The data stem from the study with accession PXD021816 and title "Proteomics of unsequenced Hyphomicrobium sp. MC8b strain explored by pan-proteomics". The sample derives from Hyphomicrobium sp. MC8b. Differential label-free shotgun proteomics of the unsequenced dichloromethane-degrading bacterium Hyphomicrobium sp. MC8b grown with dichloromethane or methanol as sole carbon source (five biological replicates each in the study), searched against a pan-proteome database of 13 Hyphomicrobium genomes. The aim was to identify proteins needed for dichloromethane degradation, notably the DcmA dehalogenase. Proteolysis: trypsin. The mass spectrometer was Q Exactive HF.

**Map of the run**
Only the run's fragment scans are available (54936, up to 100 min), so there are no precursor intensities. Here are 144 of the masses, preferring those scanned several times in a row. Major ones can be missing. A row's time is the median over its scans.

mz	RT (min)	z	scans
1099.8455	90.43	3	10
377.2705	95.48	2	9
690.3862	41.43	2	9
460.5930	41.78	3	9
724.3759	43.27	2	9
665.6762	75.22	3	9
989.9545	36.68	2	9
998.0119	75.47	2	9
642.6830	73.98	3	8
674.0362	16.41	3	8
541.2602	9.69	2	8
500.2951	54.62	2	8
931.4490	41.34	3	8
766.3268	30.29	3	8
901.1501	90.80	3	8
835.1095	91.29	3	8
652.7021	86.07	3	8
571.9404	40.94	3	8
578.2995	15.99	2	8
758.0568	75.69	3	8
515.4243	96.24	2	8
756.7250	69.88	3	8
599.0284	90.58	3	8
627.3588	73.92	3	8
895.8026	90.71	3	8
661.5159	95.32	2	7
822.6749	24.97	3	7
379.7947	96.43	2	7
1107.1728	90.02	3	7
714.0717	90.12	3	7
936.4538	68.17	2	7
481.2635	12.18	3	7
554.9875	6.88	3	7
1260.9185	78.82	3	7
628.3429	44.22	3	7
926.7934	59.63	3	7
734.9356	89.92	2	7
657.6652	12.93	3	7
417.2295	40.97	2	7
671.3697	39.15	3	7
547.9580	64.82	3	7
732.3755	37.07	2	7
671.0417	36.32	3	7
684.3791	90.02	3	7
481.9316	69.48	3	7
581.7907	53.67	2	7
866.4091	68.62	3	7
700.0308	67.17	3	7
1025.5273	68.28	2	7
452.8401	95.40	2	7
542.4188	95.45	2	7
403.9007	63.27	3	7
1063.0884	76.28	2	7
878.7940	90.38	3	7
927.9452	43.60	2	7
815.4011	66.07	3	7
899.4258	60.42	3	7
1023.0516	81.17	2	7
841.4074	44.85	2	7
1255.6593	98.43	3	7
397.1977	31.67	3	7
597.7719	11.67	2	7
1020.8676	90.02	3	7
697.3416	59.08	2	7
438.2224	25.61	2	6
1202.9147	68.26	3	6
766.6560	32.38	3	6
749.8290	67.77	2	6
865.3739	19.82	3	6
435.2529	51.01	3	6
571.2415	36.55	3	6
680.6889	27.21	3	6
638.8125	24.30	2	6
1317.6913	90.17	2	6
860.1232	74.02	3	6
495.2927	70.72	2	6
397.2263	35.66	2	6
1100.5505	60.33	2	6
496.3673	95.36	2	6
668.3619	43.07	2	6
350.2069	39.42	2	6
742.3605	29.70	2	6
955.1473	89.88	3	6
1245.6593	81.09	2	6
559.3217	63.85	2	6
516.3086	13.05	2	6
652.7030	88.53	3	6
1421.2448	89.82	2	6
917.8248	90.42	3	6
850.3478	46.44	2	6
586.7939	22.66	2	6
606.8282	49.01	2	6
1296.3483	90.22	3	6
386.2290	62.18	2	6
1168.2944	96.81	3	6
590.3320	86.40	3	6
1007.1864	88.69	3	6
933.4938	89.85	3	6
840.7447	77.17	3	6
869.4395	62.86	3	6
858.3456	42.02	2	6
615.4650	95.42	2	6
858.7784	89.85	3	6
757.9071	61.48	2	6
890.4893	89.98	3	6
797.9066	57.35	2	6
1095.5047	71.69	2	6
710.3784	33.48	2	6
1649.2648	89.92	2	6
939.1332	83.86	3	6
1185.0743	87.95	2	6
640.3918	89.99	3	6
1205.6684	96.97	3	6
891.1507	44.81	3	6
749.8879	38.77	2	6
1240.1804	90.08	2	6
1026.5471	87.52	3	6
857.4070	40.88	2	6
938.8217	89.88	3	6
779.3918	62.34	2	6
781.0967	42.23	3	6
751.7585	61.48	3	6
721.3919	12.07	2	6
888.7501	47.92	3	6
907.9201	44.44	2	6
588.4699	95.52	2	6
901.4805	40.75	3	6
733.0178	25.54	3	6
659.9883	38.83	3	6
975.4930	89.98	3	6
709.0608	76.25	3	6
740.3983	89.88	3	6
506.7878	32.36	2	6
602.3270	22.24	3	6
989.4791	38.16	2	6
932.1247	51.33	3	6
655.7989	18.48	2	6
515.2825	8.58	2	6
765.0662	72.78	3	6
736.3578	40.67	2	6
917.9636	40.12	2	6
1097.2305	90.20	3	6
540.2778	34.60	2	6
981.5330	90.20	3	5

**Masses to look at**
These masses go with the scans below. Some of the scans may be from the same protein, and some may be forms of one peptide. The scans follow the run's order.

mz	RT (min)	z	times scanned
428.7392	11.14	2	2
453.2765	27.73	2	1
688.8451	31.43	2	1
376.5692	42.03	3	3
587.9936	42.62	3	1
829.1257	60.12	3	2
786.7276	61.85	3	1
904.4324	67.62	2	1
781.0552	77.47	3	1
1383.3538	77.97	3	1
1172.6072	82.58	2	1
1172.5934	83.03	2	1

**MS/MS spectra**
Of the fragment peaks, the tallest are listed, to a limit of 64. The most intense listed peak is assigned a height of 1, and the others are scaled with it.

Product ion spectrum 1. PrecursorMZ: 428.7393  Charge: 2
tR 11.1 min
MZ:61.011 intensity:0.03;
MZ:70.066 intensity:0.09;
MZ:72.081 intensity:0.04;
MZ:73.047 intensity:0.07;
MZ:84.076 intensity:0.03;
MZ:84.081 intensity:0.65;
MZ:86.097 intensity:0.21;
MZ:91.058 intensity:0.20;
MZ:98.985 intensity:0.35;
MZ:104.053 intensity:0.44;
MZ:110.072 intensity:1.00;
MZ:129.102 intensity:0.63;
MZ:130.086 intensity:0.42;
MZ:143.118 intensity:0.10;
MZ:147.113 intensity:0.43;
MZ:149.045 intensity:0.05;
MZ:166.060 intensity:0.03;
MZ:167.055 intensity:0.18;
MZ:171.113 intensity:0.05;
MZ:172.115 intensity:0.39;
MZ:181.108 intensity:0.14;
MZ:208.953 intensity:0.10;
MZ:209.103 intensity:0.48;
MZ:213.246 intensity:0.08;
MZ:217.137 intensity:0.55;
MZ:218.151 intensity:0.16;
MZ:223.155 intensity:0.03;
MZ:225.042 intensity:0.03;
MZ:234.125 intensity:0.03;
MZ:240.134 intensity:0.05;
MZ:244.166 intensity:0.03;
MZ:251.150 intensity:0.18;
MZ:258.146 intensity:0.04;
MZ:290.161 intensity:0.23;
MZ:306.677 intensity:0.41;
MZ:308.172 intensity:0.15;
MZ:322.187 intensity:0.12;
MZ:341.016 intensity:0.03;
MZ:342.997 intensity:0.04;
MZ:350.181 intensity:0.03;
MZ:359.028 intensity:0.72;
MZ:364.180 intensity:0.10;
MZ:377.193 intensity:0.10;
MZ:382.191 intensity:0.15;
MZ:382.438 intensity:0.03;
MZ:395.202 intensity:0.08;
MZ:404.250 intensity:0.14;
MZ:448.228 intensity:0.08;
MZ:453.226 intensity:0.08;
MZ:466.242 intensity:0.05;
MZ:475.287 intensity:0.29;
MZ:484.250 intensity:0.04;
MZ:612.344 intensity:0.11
Ions assigned: y1 = 147.113 | y2 = 218.151 | y4 = 404.250 | y5 = 475.287 | y6 = 612.344 | y6^2 = 306.677 | b3 = 382.191 | b4 = 453.226 | y1-H2O = 129.102 | y1-NH3 = 130.086 | b3-H2O = 364.180 | a2 = 217.137 | internal AV-CO = 143.118 | internal AV = 171.113 | internal HA-CO = 181.108 | internal HA = 209.103 | internal LH-CO = 223.155 | internal AVS-H2O = 240.134 | internal LH = 251.150 | internal AVS = 258.146 | internal HAV = 308.172 | internal LHA = 322.187 | internal HAVS = 395.202 | imm. V = 72.081 | imm. K-NH3 = 84.081 | imm. L/I = 86.097 | imm. M = 104.053 | imm. H = 110.072
Matches:
1. MLHAVSAK [0.95]
Source protein: Phosphomannomutase / phosphoglucomutase (SAMN04488557_4163, A0A1I7NWU2, Hyphomicrobium facile)

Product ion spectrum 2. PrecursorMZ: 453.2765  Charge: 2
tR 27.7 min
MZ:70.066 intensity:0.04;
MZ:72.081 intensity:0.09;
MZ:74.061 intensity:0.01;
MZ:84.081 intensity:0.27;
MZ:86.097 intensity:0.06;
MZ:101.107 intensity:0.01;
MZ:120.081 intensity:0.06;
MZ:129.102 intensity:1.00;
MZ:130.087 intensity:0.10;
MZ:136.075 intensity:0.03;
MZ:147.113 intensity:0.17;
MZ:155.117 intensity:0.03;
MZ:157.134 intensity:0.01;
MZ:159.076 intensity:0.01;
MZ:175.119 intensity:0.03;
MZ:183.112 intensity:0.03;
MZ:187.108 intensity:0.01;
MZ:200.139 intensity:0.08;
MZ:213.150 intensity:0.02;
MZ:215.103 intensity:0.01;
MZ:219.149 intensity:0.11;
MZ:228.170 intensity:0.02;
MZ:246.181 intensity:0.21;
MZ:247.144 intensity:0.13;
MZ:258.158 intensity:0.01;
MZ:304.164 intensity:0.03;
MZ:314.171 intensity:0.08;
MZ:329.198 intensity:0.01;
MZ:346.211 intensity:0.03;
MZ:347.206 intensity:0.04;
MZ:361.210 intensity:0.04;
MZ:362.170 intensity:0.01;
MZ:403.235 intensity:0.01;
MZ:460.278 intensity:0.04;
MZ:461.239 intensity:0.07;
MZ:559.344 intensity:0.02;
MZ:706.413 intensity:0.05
Ions assigned: y1 = 147.113 | y2 = 246.181 | y3 = 361.210 | y4 = 460.278 | y5 = 559.344 | y6 = 706.413 | b2 = 200.139 | b3 = 347.206 | y1-H2O = 129.102 | y1-NH3 = 130.087 | y2-H2O = 228.170 | b2-NH3 = 183.112 | b3-H2O = 329.198 | internal VVD = 314.171 | internal FVV = 346.211 | internal FVVD = 461.239 | imm. V = 72.081 | imm. K-NH3 = 84.081 | imm. K = 101.107 | imm. F = 120.081
Matches:
1. AKFVVDVK [0.99]
Source protein: Phosphomannomutase / phosphoglucomutase (SAMN04488557_4163, A0A1I7NWU2, Hyphomicrobium facile)

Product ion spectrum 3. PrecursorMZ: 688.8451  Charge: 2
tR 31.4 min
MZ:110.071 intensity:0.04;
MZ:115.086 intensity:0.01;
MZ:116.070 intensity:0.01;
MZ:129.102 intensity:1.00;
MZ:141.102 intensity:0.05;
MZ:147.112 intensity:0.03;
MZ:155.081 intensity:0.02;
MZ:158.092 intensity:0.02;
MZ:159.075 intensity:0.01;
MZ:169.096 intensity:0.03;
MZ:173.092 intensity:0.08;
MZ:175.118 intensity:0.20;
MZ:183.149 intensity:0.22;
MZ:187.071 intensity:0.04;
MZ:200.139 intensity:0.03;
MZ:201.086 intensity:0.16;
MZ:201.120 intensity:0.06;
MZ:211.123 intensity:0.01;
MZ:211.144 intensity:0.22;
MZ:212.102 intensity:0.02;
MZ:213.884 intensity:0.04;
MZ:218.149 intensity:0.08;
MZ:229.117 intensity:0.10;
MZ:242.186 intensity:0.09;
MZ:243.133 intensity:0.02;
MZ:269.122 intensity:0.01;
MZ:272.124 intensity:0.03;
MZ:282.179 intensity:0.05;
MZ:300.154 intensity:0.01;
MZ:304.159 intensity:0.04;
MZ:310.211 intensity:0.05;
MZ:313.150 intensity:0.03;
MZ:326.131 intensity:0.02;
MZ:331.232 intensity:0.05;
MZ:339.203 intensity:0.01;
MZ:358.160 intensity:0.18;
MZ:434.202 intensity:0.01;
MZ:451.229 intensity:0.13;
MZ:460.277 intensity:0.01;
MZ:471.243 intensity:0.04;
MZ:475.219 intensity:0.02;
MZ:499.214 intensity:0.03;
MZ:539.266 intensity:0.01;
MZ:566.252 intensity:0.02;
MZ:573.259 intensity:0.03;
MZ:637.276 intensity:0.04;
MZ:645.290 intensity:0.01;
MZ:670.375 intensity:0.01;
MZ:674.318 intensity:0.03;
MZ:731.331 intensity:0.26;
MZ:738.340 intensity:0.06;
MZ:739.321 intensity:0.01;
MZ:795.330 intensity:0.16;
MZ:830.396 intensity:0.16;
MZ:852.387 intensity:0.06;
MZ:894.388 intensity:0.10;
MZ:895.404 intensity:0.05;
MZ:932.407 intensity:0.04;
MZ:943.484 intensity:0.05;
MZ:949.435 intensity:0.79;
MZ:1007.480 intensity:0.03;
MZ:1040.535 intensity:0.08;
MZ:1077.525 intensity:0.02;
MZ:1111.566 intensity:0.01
Ions assigned: y1 = 175.118 | y2 = 304.159 | y3 = 451.229 | y4 = 566.252 | y6 = 738.340 | y7 = 852.387 | y8 = 949.435 | y8^2 = 475.219 | y9 = 1077.525 | y9^2 = 539.266 | b2 = 187.071 | b3 = 300.154 | y1-NH3 = 158.092 | y3-NH3 = 434.202 | y8-NH3 = 932.407 | a2 = 159.075 | internal PNT = 313.150 | internal PNTAD = 499.214
Matches:
1. ADLKPNTADFER [0.99]
Source protein: Phosphomannomutase / phosphoglucomutase (SAMN04488557_4163, A0A1I7NWU2, Hyphomicrobium facile)
Apparently also in the isolation window: AEAPLVGTGM[Oxidation]EER [z=2] - b2 = 201.086 | b3 = 272.124 | y7 = 795.330 | y8 = 894.388 | y9 = 1007.480

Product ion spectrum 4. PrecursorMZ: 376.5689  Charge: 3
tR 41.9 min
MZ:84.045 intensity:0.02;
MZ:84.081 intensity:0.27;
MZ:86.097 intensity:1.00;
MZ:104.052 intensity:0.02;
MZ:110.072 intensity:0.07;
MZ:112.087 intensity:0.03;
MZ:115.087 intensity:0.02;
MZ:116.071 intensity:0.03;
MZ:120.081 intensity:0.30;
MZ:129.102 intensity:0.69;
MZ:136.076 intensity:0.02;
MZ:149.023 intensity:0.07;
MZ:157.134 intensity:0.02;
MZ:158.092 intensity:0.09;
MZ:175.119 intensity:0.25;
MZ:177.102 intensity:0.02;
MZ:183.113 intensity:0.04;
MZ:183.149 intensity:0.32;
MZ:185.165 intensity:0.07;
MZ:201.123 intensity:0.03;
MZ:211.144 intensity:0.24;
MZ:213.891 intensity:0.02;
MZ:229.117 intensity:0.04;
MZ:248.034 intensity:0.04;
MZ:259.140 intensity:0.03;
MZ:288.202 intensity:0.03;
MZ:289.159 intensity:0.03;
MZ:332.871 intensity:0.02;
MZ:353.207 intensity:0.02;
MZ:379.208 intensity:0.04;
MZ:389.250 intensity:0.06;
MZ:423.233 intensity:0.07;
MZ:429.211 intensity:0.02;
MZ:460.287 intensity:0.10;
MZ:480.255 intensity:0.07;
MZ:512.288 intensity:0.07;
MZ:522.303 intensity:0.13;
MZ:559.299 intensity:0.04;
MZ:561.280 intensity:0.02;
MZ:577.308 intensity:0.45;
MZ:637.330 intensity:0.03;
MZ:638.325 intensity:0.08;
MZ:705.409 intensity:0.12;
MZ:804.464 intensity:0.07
Ions assigned: y1 = 175.119 | y3 = 379.208 | y4 = 480.255 | y5 = 577.308 | y5^2 = 289.159 | y6 = 705.409 | y6^2 = 353.207 | y7 = 804.464 | b2 = 211.144 | y1-NH3 = 158.092 | y5-H2O = 559.299 | a2 = 183.149 | imm. K-NH3 = 84.081 | imm. L/I = 86.097 | imm. R-NH3 = 112.087 | imm. F = 120.081
Matches:
1. LPLVKPTGFR [0.99]
Source protein: Phosphomannomutase / phosphoglucomutase (SAMN04488557_4163, A0A1I7NWU2, Hyphomicrobium facile)

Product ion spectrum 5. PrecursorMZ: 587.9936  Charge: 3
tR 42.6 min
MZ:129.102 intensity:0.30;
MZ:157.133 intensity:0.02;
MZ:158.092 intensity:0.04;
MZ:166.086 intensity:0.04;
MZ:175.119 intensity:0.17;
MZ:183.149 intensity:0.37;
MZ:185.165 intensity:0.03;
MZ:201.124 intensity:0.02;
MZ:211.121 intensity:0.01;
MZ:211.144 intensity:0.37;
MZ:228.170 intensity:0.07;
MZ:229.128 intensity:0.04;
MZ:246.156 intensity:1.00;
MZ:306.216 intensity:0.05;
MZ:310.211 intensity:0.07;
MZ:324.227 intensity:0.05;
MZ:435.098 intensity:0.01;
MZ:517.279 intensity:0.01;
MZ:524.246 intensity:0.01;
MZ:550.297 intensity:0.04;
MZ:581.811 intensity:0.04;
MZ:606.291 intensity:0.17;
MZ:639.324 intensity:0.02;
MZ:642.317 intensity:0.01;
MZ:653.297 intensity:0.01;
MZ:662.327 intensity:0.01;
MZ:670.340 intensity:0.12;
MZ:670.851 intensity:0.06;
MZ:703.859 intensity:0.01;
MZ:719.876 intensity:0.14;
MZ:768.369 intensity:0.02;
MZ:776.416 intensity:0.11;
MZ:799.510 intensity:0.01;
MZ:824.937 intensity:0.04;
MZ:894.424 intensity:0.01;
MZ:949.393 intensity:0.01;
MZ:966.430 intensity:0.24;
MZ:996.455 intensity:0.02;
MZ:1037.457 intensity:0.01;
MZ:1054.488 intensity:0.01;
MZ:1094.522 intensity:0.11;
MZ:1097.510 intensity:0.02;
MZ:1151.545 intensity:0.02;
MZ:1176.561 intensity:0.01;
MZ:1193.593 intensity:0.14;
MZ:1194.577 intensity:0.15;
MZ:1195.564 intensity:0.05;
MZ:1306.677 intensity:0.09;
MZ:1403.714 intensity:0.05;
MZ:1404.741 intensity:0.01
Compared with scan 4, the neutral mass is about 634.27 Da heavier. The peaks in common include that scan's b2 and y1. Moved by the same mass, divided by the ion's charge: scan 4's y5^2 to 606.291 (y10^2 here), y6^2 to 670.340 (y11^2 here).
Ions assigned: y1 = 175.119 | y2 = 246.156 | y4 = 524.246 | y10^2 = 606.291 | y11^2 = 670.340 | y12^2 = 719.876 | y13^2 = 776.416 | y14^2 = 824.937 | y14^3 = 550.297 | b2 = 211.144 | b3 = 324.227 | y1-NH3 = 158.092 | y2-NH3 = 229.128 | y8-NH3 = 996.455 | b3-H2O = 306.216 | a2 = 183.149 | internal VK = 228.170 | internal PLV = 310.211
Matches:
1. LPLVKPTGFREYDAR [0.99]
Source protein: Phosphomannomutase / phosphoglucomutase (SAMN04488557_4163, A0A1I7NWU2, Hyphomicrobium facile)

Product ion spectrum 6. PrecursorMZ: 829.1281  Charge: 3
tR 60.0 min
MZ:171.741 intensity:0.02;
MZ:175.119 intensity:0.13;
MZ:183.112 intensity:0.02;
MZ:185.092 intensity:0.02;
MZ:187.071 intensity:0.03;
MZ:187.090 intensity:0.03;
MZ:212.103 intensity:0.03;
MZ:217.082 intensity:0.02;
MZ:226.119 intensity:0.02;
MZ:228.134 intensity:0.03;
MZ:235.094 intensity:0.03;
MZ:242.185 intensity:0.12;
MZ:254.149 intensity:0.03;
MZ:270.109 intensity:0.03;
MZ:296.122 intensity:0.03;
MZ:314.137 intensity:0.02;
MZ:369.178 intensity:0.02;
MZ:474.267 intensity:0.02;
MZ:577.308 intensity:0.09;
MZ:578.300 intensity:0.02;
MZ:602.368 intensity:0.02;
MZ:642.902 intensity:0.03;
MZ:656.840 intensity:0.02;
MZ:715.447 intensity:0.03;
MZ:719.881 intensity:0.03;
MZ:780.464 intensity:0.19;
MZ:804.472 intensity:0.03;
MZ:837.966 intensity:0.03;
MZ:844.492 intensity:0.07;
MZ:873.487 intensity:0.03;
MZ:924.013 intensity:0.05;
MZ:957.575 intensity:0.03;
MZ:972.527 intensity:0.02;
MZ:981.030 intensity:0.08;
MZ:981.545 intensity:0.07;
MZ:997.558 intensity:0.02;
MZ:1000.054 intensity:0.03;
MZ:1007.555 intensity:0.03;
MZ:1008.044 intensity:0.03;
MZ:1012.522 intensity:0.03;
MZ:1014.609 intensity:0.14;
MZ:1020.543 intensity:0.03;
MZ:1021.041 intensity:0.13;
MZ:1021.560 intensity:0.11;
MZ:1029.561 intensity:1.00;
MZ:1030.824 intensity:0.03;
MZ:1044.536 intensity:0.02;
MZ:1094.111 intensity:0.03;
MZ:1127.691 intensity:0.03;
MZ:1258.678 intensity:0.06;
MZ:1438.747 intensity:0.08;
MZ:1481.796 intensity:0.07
Relative to scan 3, this peptide measures about 1108.69 Da heavier. Shared peaks include scan 3's b2 and y1. Shifted by that mass, divided by the ion's charge: scan 3's y8^2 to 1029.561 (y18^2 here).
Ions assigned: y1 = 175.119 | y5 = 577.308 | y7 = 804.472 | y9 = 1014.609 | y10 = 1127.691 | y13^2 = 780.464 | y14^2 = 837.966 | y15^2 = 873.487 | y16^2 = 924.013 | y17^2 = 981.030 | y18^2 = 1029.561 | b2 = 187.071 | y17-NH3^2 = 972.527 | y18-H2O^2 = 1020.543 | y18-NH3^2 = 1021.041 | b5-H2O^2 = 254.149 | internal PN = 212.103 | internal LK = 242.185
Matches:
1. ADLKPNTADFERLPLVKPTGFR [0.99]
Source protein: Phosphomannomutase / phosphoglucomutase (SAMN04488557_4163, A0A1I7NWU2, Hyphomicrobium facile)

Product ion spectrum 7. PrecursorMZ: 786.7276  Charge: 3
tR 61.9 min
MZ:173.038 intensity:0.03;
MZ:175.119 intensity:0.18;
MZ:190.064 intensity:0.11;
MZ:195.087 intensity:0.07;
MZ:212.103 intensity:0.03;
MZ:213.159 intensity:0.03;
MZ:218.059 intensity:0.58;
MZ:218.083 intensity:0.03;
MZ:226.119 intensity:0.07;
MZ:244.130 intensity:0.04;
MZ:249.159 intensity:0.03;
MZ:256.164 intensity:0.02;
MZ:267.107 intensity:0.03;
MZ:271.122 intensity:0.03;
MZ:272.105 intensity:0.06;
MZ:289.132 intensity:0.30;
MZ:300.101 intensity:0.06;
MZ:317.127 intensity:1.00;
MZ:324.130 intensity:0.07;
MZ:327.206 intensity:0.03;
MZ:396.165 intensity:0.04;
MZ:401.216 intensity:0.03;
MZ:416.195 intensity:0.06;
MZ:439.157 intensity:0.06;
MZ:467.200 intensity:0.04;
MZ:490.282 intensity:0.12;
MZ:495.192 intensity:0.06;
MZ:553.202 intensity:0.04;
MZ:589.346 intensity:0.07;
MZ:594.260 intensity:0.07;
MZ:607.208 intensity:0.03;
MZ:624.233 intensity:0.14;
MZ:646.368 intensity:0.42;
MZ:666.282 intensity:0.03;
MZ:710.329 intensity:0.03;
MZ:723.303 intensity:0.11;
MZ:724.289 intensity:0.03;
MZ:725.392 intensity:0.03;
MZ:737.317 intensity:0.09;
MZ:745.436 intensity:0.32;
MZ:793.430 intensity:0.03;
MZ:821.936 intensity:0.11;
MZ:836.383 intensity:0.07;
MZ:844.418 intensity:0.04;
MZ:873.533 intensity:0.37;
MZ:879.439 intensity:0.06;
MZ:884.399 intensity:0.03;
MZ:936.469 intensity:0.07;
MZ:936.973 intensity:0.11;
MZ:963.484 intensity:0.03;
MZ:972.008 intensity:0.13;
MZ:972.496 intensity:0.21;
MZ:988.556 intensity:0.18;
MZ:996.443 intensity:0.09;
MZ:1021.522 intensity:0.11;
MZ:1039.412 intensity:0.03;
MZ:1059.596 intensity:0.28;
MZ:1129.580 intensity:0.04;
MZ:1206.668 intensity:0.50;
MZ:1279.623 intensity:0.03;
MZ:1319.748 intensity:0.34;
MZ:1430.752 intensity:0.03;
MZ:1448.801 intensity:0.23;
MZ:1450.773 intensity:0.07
Ions assigned: y1 = 175.119 | y4 = 490.282 | y5 = 589.346 | y6 = 646.368 | y7 = 745.436 | y8 = 873.533 | y9 = 988.556 | y10 = 1059.596 | y11 = 1206.668 | y12 = 1319.748 | y13 = 1448.801 | y14^2 = 793.430 | y15^2 = 821.936 | y16^2 = 879.439 | y17^2 = 936.469 | y18^2 = 972.008 | y19^2 = 1021.522 | b2 = 218.059 | b3 = 317.127 | b4 = 416.195 | b10 = 1039.412 | y18-NH3^2 = 963.484 | a2 = 190.064 | a3 = 289.132 | internal GH = 195.087 | internal DK = 244.130 | internal GVV = 256.164 | internal HE = 267.107 | internal GHE = 324.130 | internal DGHE = 439.157 | y17^2+i = 936.973
Matches:
1. C[Carbamidomethyl]GVVANDGHEIFADKVGVMLAR [0.99]
Source protein: Phosphomannomutase / phosphoglucomutase (SAMN04488557_4163, A0A1I7NWU2, Hyphomicrobium facile)

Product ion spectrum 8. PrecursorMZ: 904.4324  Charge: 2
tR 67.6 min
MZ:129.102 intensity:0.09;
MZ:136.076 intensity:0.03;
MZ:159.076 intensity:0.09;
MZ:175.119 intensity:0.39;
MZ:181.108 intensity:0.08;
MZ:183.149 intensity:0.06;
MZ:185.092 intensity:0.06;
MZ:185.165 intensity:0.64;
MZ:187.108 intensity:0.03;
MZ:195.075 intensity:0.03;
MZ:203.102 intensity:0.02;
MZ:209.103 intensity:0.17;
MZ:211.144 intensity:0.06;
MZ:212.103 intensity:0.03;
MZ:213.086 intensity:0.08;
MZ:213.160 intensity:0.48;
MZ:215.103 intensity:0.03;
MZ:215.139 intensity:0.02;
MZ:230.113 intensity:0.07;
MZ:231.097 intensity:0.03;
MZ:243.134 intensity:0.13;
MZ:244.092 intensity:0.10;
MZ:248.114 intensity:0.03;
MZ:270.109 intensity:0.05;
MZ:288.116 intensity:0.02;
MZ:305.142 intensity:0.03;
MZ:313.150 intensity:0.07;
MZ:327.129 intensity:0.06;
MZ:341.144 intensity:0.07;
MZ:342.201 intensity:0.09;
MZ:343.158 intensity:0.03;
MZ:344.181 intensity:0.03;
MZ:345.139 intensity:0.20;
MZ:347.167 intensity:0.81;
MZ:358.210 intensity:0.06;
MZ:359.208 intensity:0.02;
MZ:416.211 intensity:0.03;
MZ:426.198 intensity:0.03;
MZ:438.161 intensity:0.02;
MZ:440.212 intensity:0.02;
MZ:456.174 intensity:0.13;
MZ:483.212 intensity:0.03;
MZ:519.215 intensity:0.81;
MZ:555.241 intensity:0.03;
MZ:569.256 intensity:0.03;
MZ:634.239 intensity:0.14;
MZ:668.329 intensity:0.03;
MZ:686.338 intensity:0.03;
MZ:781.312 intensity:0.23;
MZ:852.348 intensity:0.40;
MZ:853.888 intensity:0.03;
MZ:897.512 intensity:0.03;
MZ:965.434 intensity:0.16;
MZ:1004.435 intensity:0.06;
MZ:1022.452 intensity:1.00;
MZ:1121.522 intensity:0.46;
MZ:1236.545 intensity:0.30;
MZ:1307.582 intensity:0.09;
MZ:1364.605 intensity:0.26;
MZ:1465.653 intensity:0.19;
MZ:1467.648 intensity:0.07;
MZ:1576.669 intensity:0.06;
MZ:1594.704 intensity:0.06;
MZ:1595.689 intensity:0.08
Ions assigned: y1 = 175.119 | y3 = 347.167 | y5 = 519.215 | y6 = 634.239 | y7 = 781.312 | y8 = 852.348 | y9 = 965.434 | y10 = 1022.452 | y11 = 1121.522 | y12 = 1236.545 | y13 = 1307.582 | y14 = 1364.605 | y15 = 1465.653 | y16 = 1594.704 | b2 = 213.160 | b3 = 342.201 | b7 = 686.338 | y10-H2O = 1004.435 | b7-H2O = 668.329 | a2 = 185.165 | internal TG = 159.076 | internal DV-CO = 187.108 | internal ET-CO = 203.102 | internal TGA-H2O = 212.103 | internal ET-H2O = 213.086 | internal DV = 215.103 | internal LE-CO = 215.139 | internal TGA = 230.113 | internal ET = 231.097 | internal LE = 243.134 | internal GAD = 244.092 | internal ETG-H2O = 270.109 | internal ETG = 288.116 | internal LET = 344.181 | internal TGAD = 345.139
Matches:
1. VLETGADVGLAFDGDGDR selected as M+1 [0.99]
Source protein: Phosphomannomutase / phosphoglucomutase (SAMN04488557_4163, A0A1I7NWU2, Hyphomicrobium facile)

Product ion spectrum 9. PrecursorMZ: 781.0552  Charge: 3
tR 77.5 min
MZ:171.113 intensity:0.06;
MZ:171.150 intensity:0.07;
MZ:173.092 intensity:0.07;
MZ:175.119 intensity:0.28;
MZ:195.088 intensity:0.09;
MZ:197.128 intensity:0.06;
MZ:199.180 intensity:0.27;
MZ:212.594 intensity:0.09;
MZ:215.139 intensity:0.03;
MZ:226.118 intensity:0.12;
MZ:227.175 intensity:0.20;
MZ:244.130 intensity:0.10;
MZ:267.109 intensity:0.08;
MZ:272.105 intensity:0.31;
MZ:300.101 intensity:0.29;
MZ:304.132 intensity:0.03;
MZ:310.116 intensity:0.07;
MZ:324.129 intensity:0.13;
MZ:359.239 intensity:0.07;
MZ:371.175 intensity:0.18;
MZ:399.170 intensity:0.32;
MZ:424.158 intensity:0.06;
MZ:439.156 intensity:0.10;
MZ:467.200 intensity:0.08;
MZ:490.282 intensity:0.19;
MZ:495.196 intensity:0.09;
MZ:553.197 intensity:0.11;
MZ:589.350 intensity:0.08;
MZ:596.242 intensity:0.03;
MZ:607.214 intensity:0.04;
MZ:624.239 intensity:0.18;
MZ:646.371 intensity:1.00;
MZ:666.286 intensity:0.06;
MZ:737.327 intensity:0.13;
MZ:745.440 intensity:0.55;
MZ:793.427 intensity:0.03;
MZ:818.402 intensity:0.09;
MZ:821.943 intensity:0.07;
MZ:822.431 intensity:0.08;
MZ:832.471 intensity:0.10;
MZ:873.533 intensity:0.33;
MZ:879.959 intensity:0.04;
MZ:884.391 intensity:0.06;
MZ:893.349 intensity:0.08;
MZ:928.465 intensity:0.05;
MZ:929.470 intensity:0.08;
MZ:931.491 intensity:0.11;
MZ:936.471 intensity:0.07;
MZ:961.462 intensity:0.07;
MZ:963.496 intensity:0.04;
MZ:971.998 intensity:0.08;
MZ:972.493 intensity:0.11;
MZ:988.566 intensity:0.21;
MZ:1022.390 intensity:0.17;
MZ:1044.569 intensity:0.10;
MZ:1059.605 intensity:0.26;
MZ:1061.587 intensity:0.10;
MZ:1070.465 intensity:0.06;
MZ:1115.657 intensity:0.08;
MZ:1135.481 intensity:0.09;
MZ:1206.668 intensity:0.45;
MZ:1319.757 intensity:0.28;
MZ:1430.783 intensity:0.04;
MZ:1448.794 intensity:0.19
Compared with scan 7, the neutral mass is about 17.02 Da lighter. The peaks in common include scan 7's y10, y11, y12, y13, y14^2, y15^2, y17^2 and y18^2. Shifted by that mass: scan 7's b3 to 300.101, b4 to 399.170, b10 to 1022.390.
Ions assigned: y1 = 175.119 | y3 = 359.239 | y4 = 490.282 | y5 = 589.350 | y6 = 646.371 | y7 = 745.440 | y8 = 873.533 | y9 = 988.566 | y10 = 1059.605 | y11 = 1206.668 | y12 = 1319.757 | y13 = 1448.794 | y14^2 = 793.427 | y15^2 = 821.943 | y17^2 = 936.471 | y18^2 = 971.998 | b3 = 300.101 | b4 = 399.170 | b9 = 893.349 | b10 = 1022.390 | b11 = 1135.481 | y13-H2O = 1430.783 | y18-NH3^2 = 963.496 | a3 = 272.105 | a4 = 371.175 | internal VA = 171.113 | internal GH = 195.088 | internal DK = 244.130 | internal HE = 267.109 | internal DGH = 310.116 | internal GHE = 324.129 | internal NDGH = 424.158 | internal DGHE = 439.156 | y18^2+i = 972.493
Matches:
1. C[Pyro-carbamidomethyl]GVVANDGHEIFADKVGVMLAR [0.70]
2. other [0.30]
Source protein: Phosphomannomutase / phosphoglucomutase (SAMN04488557_4163, A0A1I7NWU2, Hyphomicrobium facile), if the peptide is right

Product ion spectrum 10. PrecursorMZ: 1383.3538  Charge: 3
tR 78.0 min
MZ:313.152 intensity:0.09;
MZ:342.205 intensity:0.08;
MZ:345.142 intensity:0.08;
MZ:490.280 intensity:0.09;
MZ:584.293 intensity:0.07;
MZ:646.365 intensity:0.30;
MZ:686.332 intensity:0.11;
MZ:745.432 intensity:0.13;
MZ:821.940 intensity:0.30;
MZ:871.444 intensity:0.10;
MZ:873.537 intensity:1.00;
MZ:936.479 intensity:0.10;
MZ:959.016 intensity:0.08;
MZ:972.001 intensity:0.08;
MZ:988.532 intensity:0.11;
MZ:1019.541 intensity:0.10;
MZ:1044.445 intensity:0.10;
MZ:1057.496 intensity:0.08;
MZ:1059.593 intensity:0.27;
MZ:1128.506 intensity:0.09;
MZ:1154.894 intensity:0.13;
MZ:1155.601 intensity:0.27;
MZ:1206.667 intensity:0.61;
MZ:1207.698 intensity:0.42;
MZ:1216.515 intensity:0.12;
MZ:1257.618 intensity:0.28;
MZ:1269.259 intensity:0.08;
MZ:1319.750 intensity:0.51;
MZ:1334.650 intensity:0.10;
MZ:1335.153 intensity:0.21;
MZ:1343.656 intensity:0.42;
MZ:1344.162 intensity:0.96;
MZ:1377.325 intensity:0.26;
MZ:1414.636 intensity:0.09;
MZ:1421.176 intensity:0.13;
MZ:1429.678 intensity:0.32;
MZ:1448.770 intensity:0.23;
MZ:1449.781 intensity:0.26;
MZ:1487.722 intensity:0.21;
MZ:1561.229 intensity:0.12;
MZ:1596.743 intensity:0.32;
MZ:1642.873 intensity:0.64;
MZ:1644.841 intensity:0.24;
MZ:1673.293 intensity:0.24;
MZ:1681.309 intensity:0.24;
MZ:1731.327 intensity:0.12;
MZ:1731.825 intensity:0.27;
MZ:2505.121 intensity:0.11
Ions assigned: y4 = 490.280 | y6 = 646.365 | y7 = 745.432 | y8 = 873.537 | y10 = 1059.593 | y11 = 1206.667 | y12 = 1319.750 | y13 = 1448.770 | y15 = 1642.873 | y15^2 = 821.940 | y17^2 = 936.479 | y18^2 = 972.001 | y23^2 = 1257.618 | y25^2 = 1343.656 | y27^2 = 1429.678 | y32^2 = 1681.309 | b3 = 342.205 | b7 = 686.332 | y25-H2O^2 = 1334.650 | y25-NH3^2 = 1335.153 | y27-NH3^2 = 1421.176 | b12-H2O = 1155.601 | internal TGAD = 345.142 | y25^2+i = 1344.162 | y13+i = 1449.781
Matches:
1. VLETGADVGLAFDGDGDRC[Carbamidomethyl]GVVANDGHEIFADKVGVMLAR selected as M+2 [0.85]
2. other [0.15]
Source protein: Phosphomannomutase / phosphoglucomutase (SAMN04488557_4163, A0A1I7NWU2, Hyphomicrobium facile)

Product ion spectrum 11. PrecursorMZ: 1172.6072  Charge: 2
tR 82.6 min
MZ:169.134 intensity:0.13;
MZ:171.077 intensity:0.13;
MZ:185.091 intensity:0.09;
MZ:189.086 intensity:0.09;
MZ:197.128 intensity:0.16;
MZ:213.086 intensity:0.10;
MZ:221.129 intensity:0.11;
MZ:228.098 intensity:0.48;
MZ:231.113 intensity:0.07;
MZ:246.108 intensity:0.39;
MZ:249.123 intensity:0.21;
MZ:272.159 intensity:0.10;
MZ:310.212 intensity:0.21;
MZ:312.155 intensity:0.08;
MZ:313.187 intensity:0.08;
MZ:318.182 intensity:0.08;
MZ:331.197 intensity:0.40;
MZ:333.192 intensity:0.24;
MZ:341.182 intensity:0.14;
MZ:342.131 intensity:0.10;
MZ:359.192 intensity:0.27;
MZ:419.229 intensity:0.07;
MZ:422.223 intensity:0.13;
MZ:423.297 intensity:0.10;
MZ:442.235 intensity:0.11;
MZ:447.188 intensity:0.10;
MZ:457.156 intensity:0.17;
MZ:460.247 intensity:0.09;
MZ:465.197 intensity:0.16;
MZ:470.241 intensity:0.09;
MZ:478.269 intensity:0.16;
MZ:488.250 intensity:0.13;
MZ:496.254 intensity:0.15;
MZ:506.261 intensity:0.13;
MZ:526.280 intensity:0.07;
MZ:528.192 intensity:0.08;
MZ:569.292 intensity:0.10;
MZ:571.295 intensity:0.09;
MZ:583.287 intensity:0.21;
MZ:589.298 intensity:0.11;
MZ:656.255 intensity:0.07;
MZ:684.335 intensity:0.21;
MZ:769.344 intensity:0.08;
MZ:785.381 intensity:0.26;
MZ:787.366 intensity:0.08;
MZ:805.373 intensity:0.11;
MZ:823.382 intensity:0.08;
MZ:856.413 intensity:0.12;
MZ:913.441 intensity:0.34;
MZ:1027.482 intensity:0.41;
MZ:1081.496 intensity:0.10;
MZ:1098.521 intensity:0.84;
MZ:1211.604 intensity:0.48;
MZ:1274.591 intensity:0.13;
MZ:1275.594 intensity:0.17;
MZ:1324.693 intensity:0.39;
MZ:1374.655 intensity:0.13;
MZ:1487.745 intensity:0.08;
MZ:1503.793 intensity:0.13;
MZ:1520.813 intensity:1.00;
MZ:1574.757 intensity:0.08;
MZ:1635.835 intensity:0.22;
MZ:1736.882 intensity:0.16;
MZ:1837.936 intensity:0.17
Ions assigned: y2 = 333.192 | y3 = 496.254 | y11 = 1211.604 | y12 = 1324.693 | y14 = 1520.813 | y15 = 1635.835 | y16 = 1736.882 | y17 = 1837.936 | b2 = 189.086 | b3 = 246.108 | b4 = 359.192 | b5 = 506.261 | b8 = 823.382 | y14-NH3 = 1503.793 | b2-H2O = 171.077 | b3-H2O = 228.098 | b4-H2O = 341.182 | b5-H2O = 488.250 | b6-H2O = 589.298 | b8-H2O = 805.373 | a4 = 331.197 | a5 = 478.269 | internal PV-CO = 169.134 | internal DP-CO = 185.091 | internal PV = 197.128 | internal DP = 213.086 | internal FT-CO = 221.129 | internal FT-H2O = 231.113 | internal FT = 249.123 | internal TGL = 272.159 | internal PVL = 310.212 | internal DPV = 312.155 | internal GLF = 318.182 | internal TGLF = 419.229 | internal FTTD = 465.197
Matches:
1. STGLFTTDPVLVANGATTTYWK selected as M+1 [0.90]
Source protein: a variant or close relative of Phosphomannomutase / phosphoglucomutase (SAMN04488557_4163, A0A1I7NWU2, Hyphomicrobium facile)

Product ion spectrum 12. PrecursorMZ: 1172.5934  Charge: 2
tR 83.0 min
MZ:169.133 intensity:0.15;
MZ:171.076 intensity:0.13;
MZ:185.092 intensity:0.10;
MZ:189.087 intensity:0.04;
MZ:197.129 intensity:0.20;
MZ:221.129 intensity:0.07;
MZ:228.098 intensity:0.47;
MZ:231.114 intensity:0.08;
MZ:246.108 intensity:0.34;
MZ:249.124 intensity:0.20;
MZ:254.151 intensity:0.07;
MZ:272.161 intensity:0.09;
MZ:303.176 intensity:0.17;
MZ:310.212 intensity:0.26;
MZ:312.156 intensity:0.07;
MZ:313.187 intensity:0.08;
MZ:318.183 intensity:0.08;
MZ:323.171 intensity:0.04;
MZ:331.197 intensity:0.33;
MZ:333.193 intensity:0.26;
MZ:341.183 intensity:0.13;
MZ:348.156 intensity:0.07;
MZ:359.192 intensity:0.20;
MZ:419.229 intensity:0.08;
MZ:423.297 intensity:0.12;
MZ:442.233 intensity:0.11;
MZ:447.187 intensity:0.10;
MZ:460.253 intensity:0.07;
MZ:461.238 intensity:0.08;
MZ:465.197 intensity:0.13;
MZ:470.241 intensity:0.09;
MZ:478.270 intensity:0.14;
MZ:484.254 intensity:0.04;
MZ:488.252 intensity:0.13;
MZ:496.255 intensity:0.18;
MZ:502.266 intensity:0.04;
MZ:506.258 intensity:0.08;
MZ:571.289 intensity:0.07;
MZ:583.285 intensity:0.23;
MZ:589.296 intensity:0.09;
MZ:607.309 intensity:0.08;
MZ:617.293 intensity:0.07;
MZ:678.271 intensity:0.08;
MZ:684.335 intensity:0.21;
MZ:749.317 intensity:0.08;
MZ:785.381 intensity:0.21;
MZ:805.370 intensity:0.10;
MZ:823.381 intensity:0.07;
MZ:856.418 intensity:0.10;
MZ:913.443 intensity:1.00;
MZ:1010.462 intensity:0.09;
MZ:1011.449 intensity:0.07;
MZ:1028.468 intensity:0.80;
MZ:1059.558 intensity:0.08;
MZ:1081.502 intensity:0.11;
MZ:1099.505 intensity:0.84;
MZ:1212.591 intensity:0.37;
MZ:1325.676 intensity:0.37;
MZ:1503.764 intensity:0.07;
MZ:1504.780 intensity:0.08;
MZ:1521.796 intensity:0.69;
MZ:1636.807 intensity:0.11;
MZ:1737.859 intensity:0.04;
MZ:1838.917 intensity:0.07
Ions assigned: y2 = 333.193 | y3 = 496.255 | y11 = 1212.591 | y12 = 1325.676 | y14 = 1521.796 | y15 = 1636.807 | y16 = 1737.859 | y17 = 1838.917 | b2 = 189.087 | b3 = 246.108 | b4 = 359.192 | b5 = 506.258 | b6 = 607.309 | b8 = 823.381 | y14-NH3 = 1504.780 | b2-H2O = 171.076 | b3-H2O = 228.098 | b4-H2O = 341.183 | b5-H2O = 488.252 | b6-H2O = 589.296 | b8-H2O = 805.370 | a4 = 331.197 | a5 = 478.270 | internal TGL-H2O = 254.151 | internal TGL = 272.161 | internal PVL = 310.212 | internal DPV = 312.156 | internal GLF = 318.183 | internal TGLF = 419.229 | internal FTTD = 465.197
Matches:
1. STGLFTTDPVLVAN[Deamidated]GATTTYWK [0.85]
2. other [0.15]
Source protein: a variant or close relative of Phosphomannomutase / phosphoglucomutase (SAMN04488557_4163, A0A1I7NWU2, Hyphomicrobium facile)

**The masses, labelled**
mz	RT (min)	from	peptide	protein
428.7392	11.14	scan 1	MLHAVSAK	Phosphomannomutase / phosphoglucomutase (A0A1I7NWU2)
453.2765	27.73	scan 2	AKFVVDVK	Phosphomannomutase / phosphoglucomutase (A0A1I7NWU2)
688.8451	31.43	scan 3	ADLKPNTADFER	Phosphomannomutase / phosphoglucomutase (A0A1I7NWU2)
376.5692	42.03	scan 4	LPLVKPTGFR	Phosphomannomutase / phosphoglucomutase (A0A1I7NWU2)
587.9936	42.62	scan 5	LPLVKPTGFREYDAR	Phosphomannomutase / phosphoglucomutase (A0A1I7NWU2)
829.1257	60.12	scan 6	ADLKPNTADFERLPLVKPTGFR	Phosphomannomutase / phosphoglucomutase (A0A1I7NWU2)
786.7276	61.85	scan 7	C[Carbamidomethyl]GVVANDGHEIFADKVGVMLAR	Phosphomannomutase / phosphoglucomutase (A0A1I7NWU2)
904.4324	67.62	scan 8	VLETGADVGLAFDGDGDR selected as M+1	Phosphomannomutase / phosphoglucomutase (A0A1I7NWU2)
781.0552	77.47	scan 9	C[Pyro-carbamidomethyl]GVVANDGHEIFADKVGVMLAR (uncertain)	Phosphomannomutase / phosphoglucomutase (A0A1I7NWU2), if the peptide is right
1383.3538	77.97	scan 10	VLETGADVGLAFDGDGDRC[Carbamidomethyl]GVVANDGHEIFADKVGVMLAR selected as M+2	Phosphomannomutase / phosphoglucomutase (A0A1I7NWU2)
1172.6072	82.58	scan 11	STGLFTTDPVLVANGATTTYWK selected as M+1	a variant or close relative of Phosphomannomutase / phosphoglucomutase (A0A1I7NWU2)
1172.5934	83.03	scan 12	STGLFTTDPVLVAN[Deamidated]GATTTYWK	a variant or close relative of Phosphomannomutase / phosphoglucomutase (A0A1I7NWU2)

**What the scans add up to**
- Scans 1, 2, 3, 4, 5, 6, 7, 8, 10, 11 and 12: 10 peptides of Phosphomannomutase / phosphoglucomutase (SAMN04488557_4163, A0A1I7NWU2, Hyphomicrobium facile) or of its close relatives. Scan 9 may belong here too.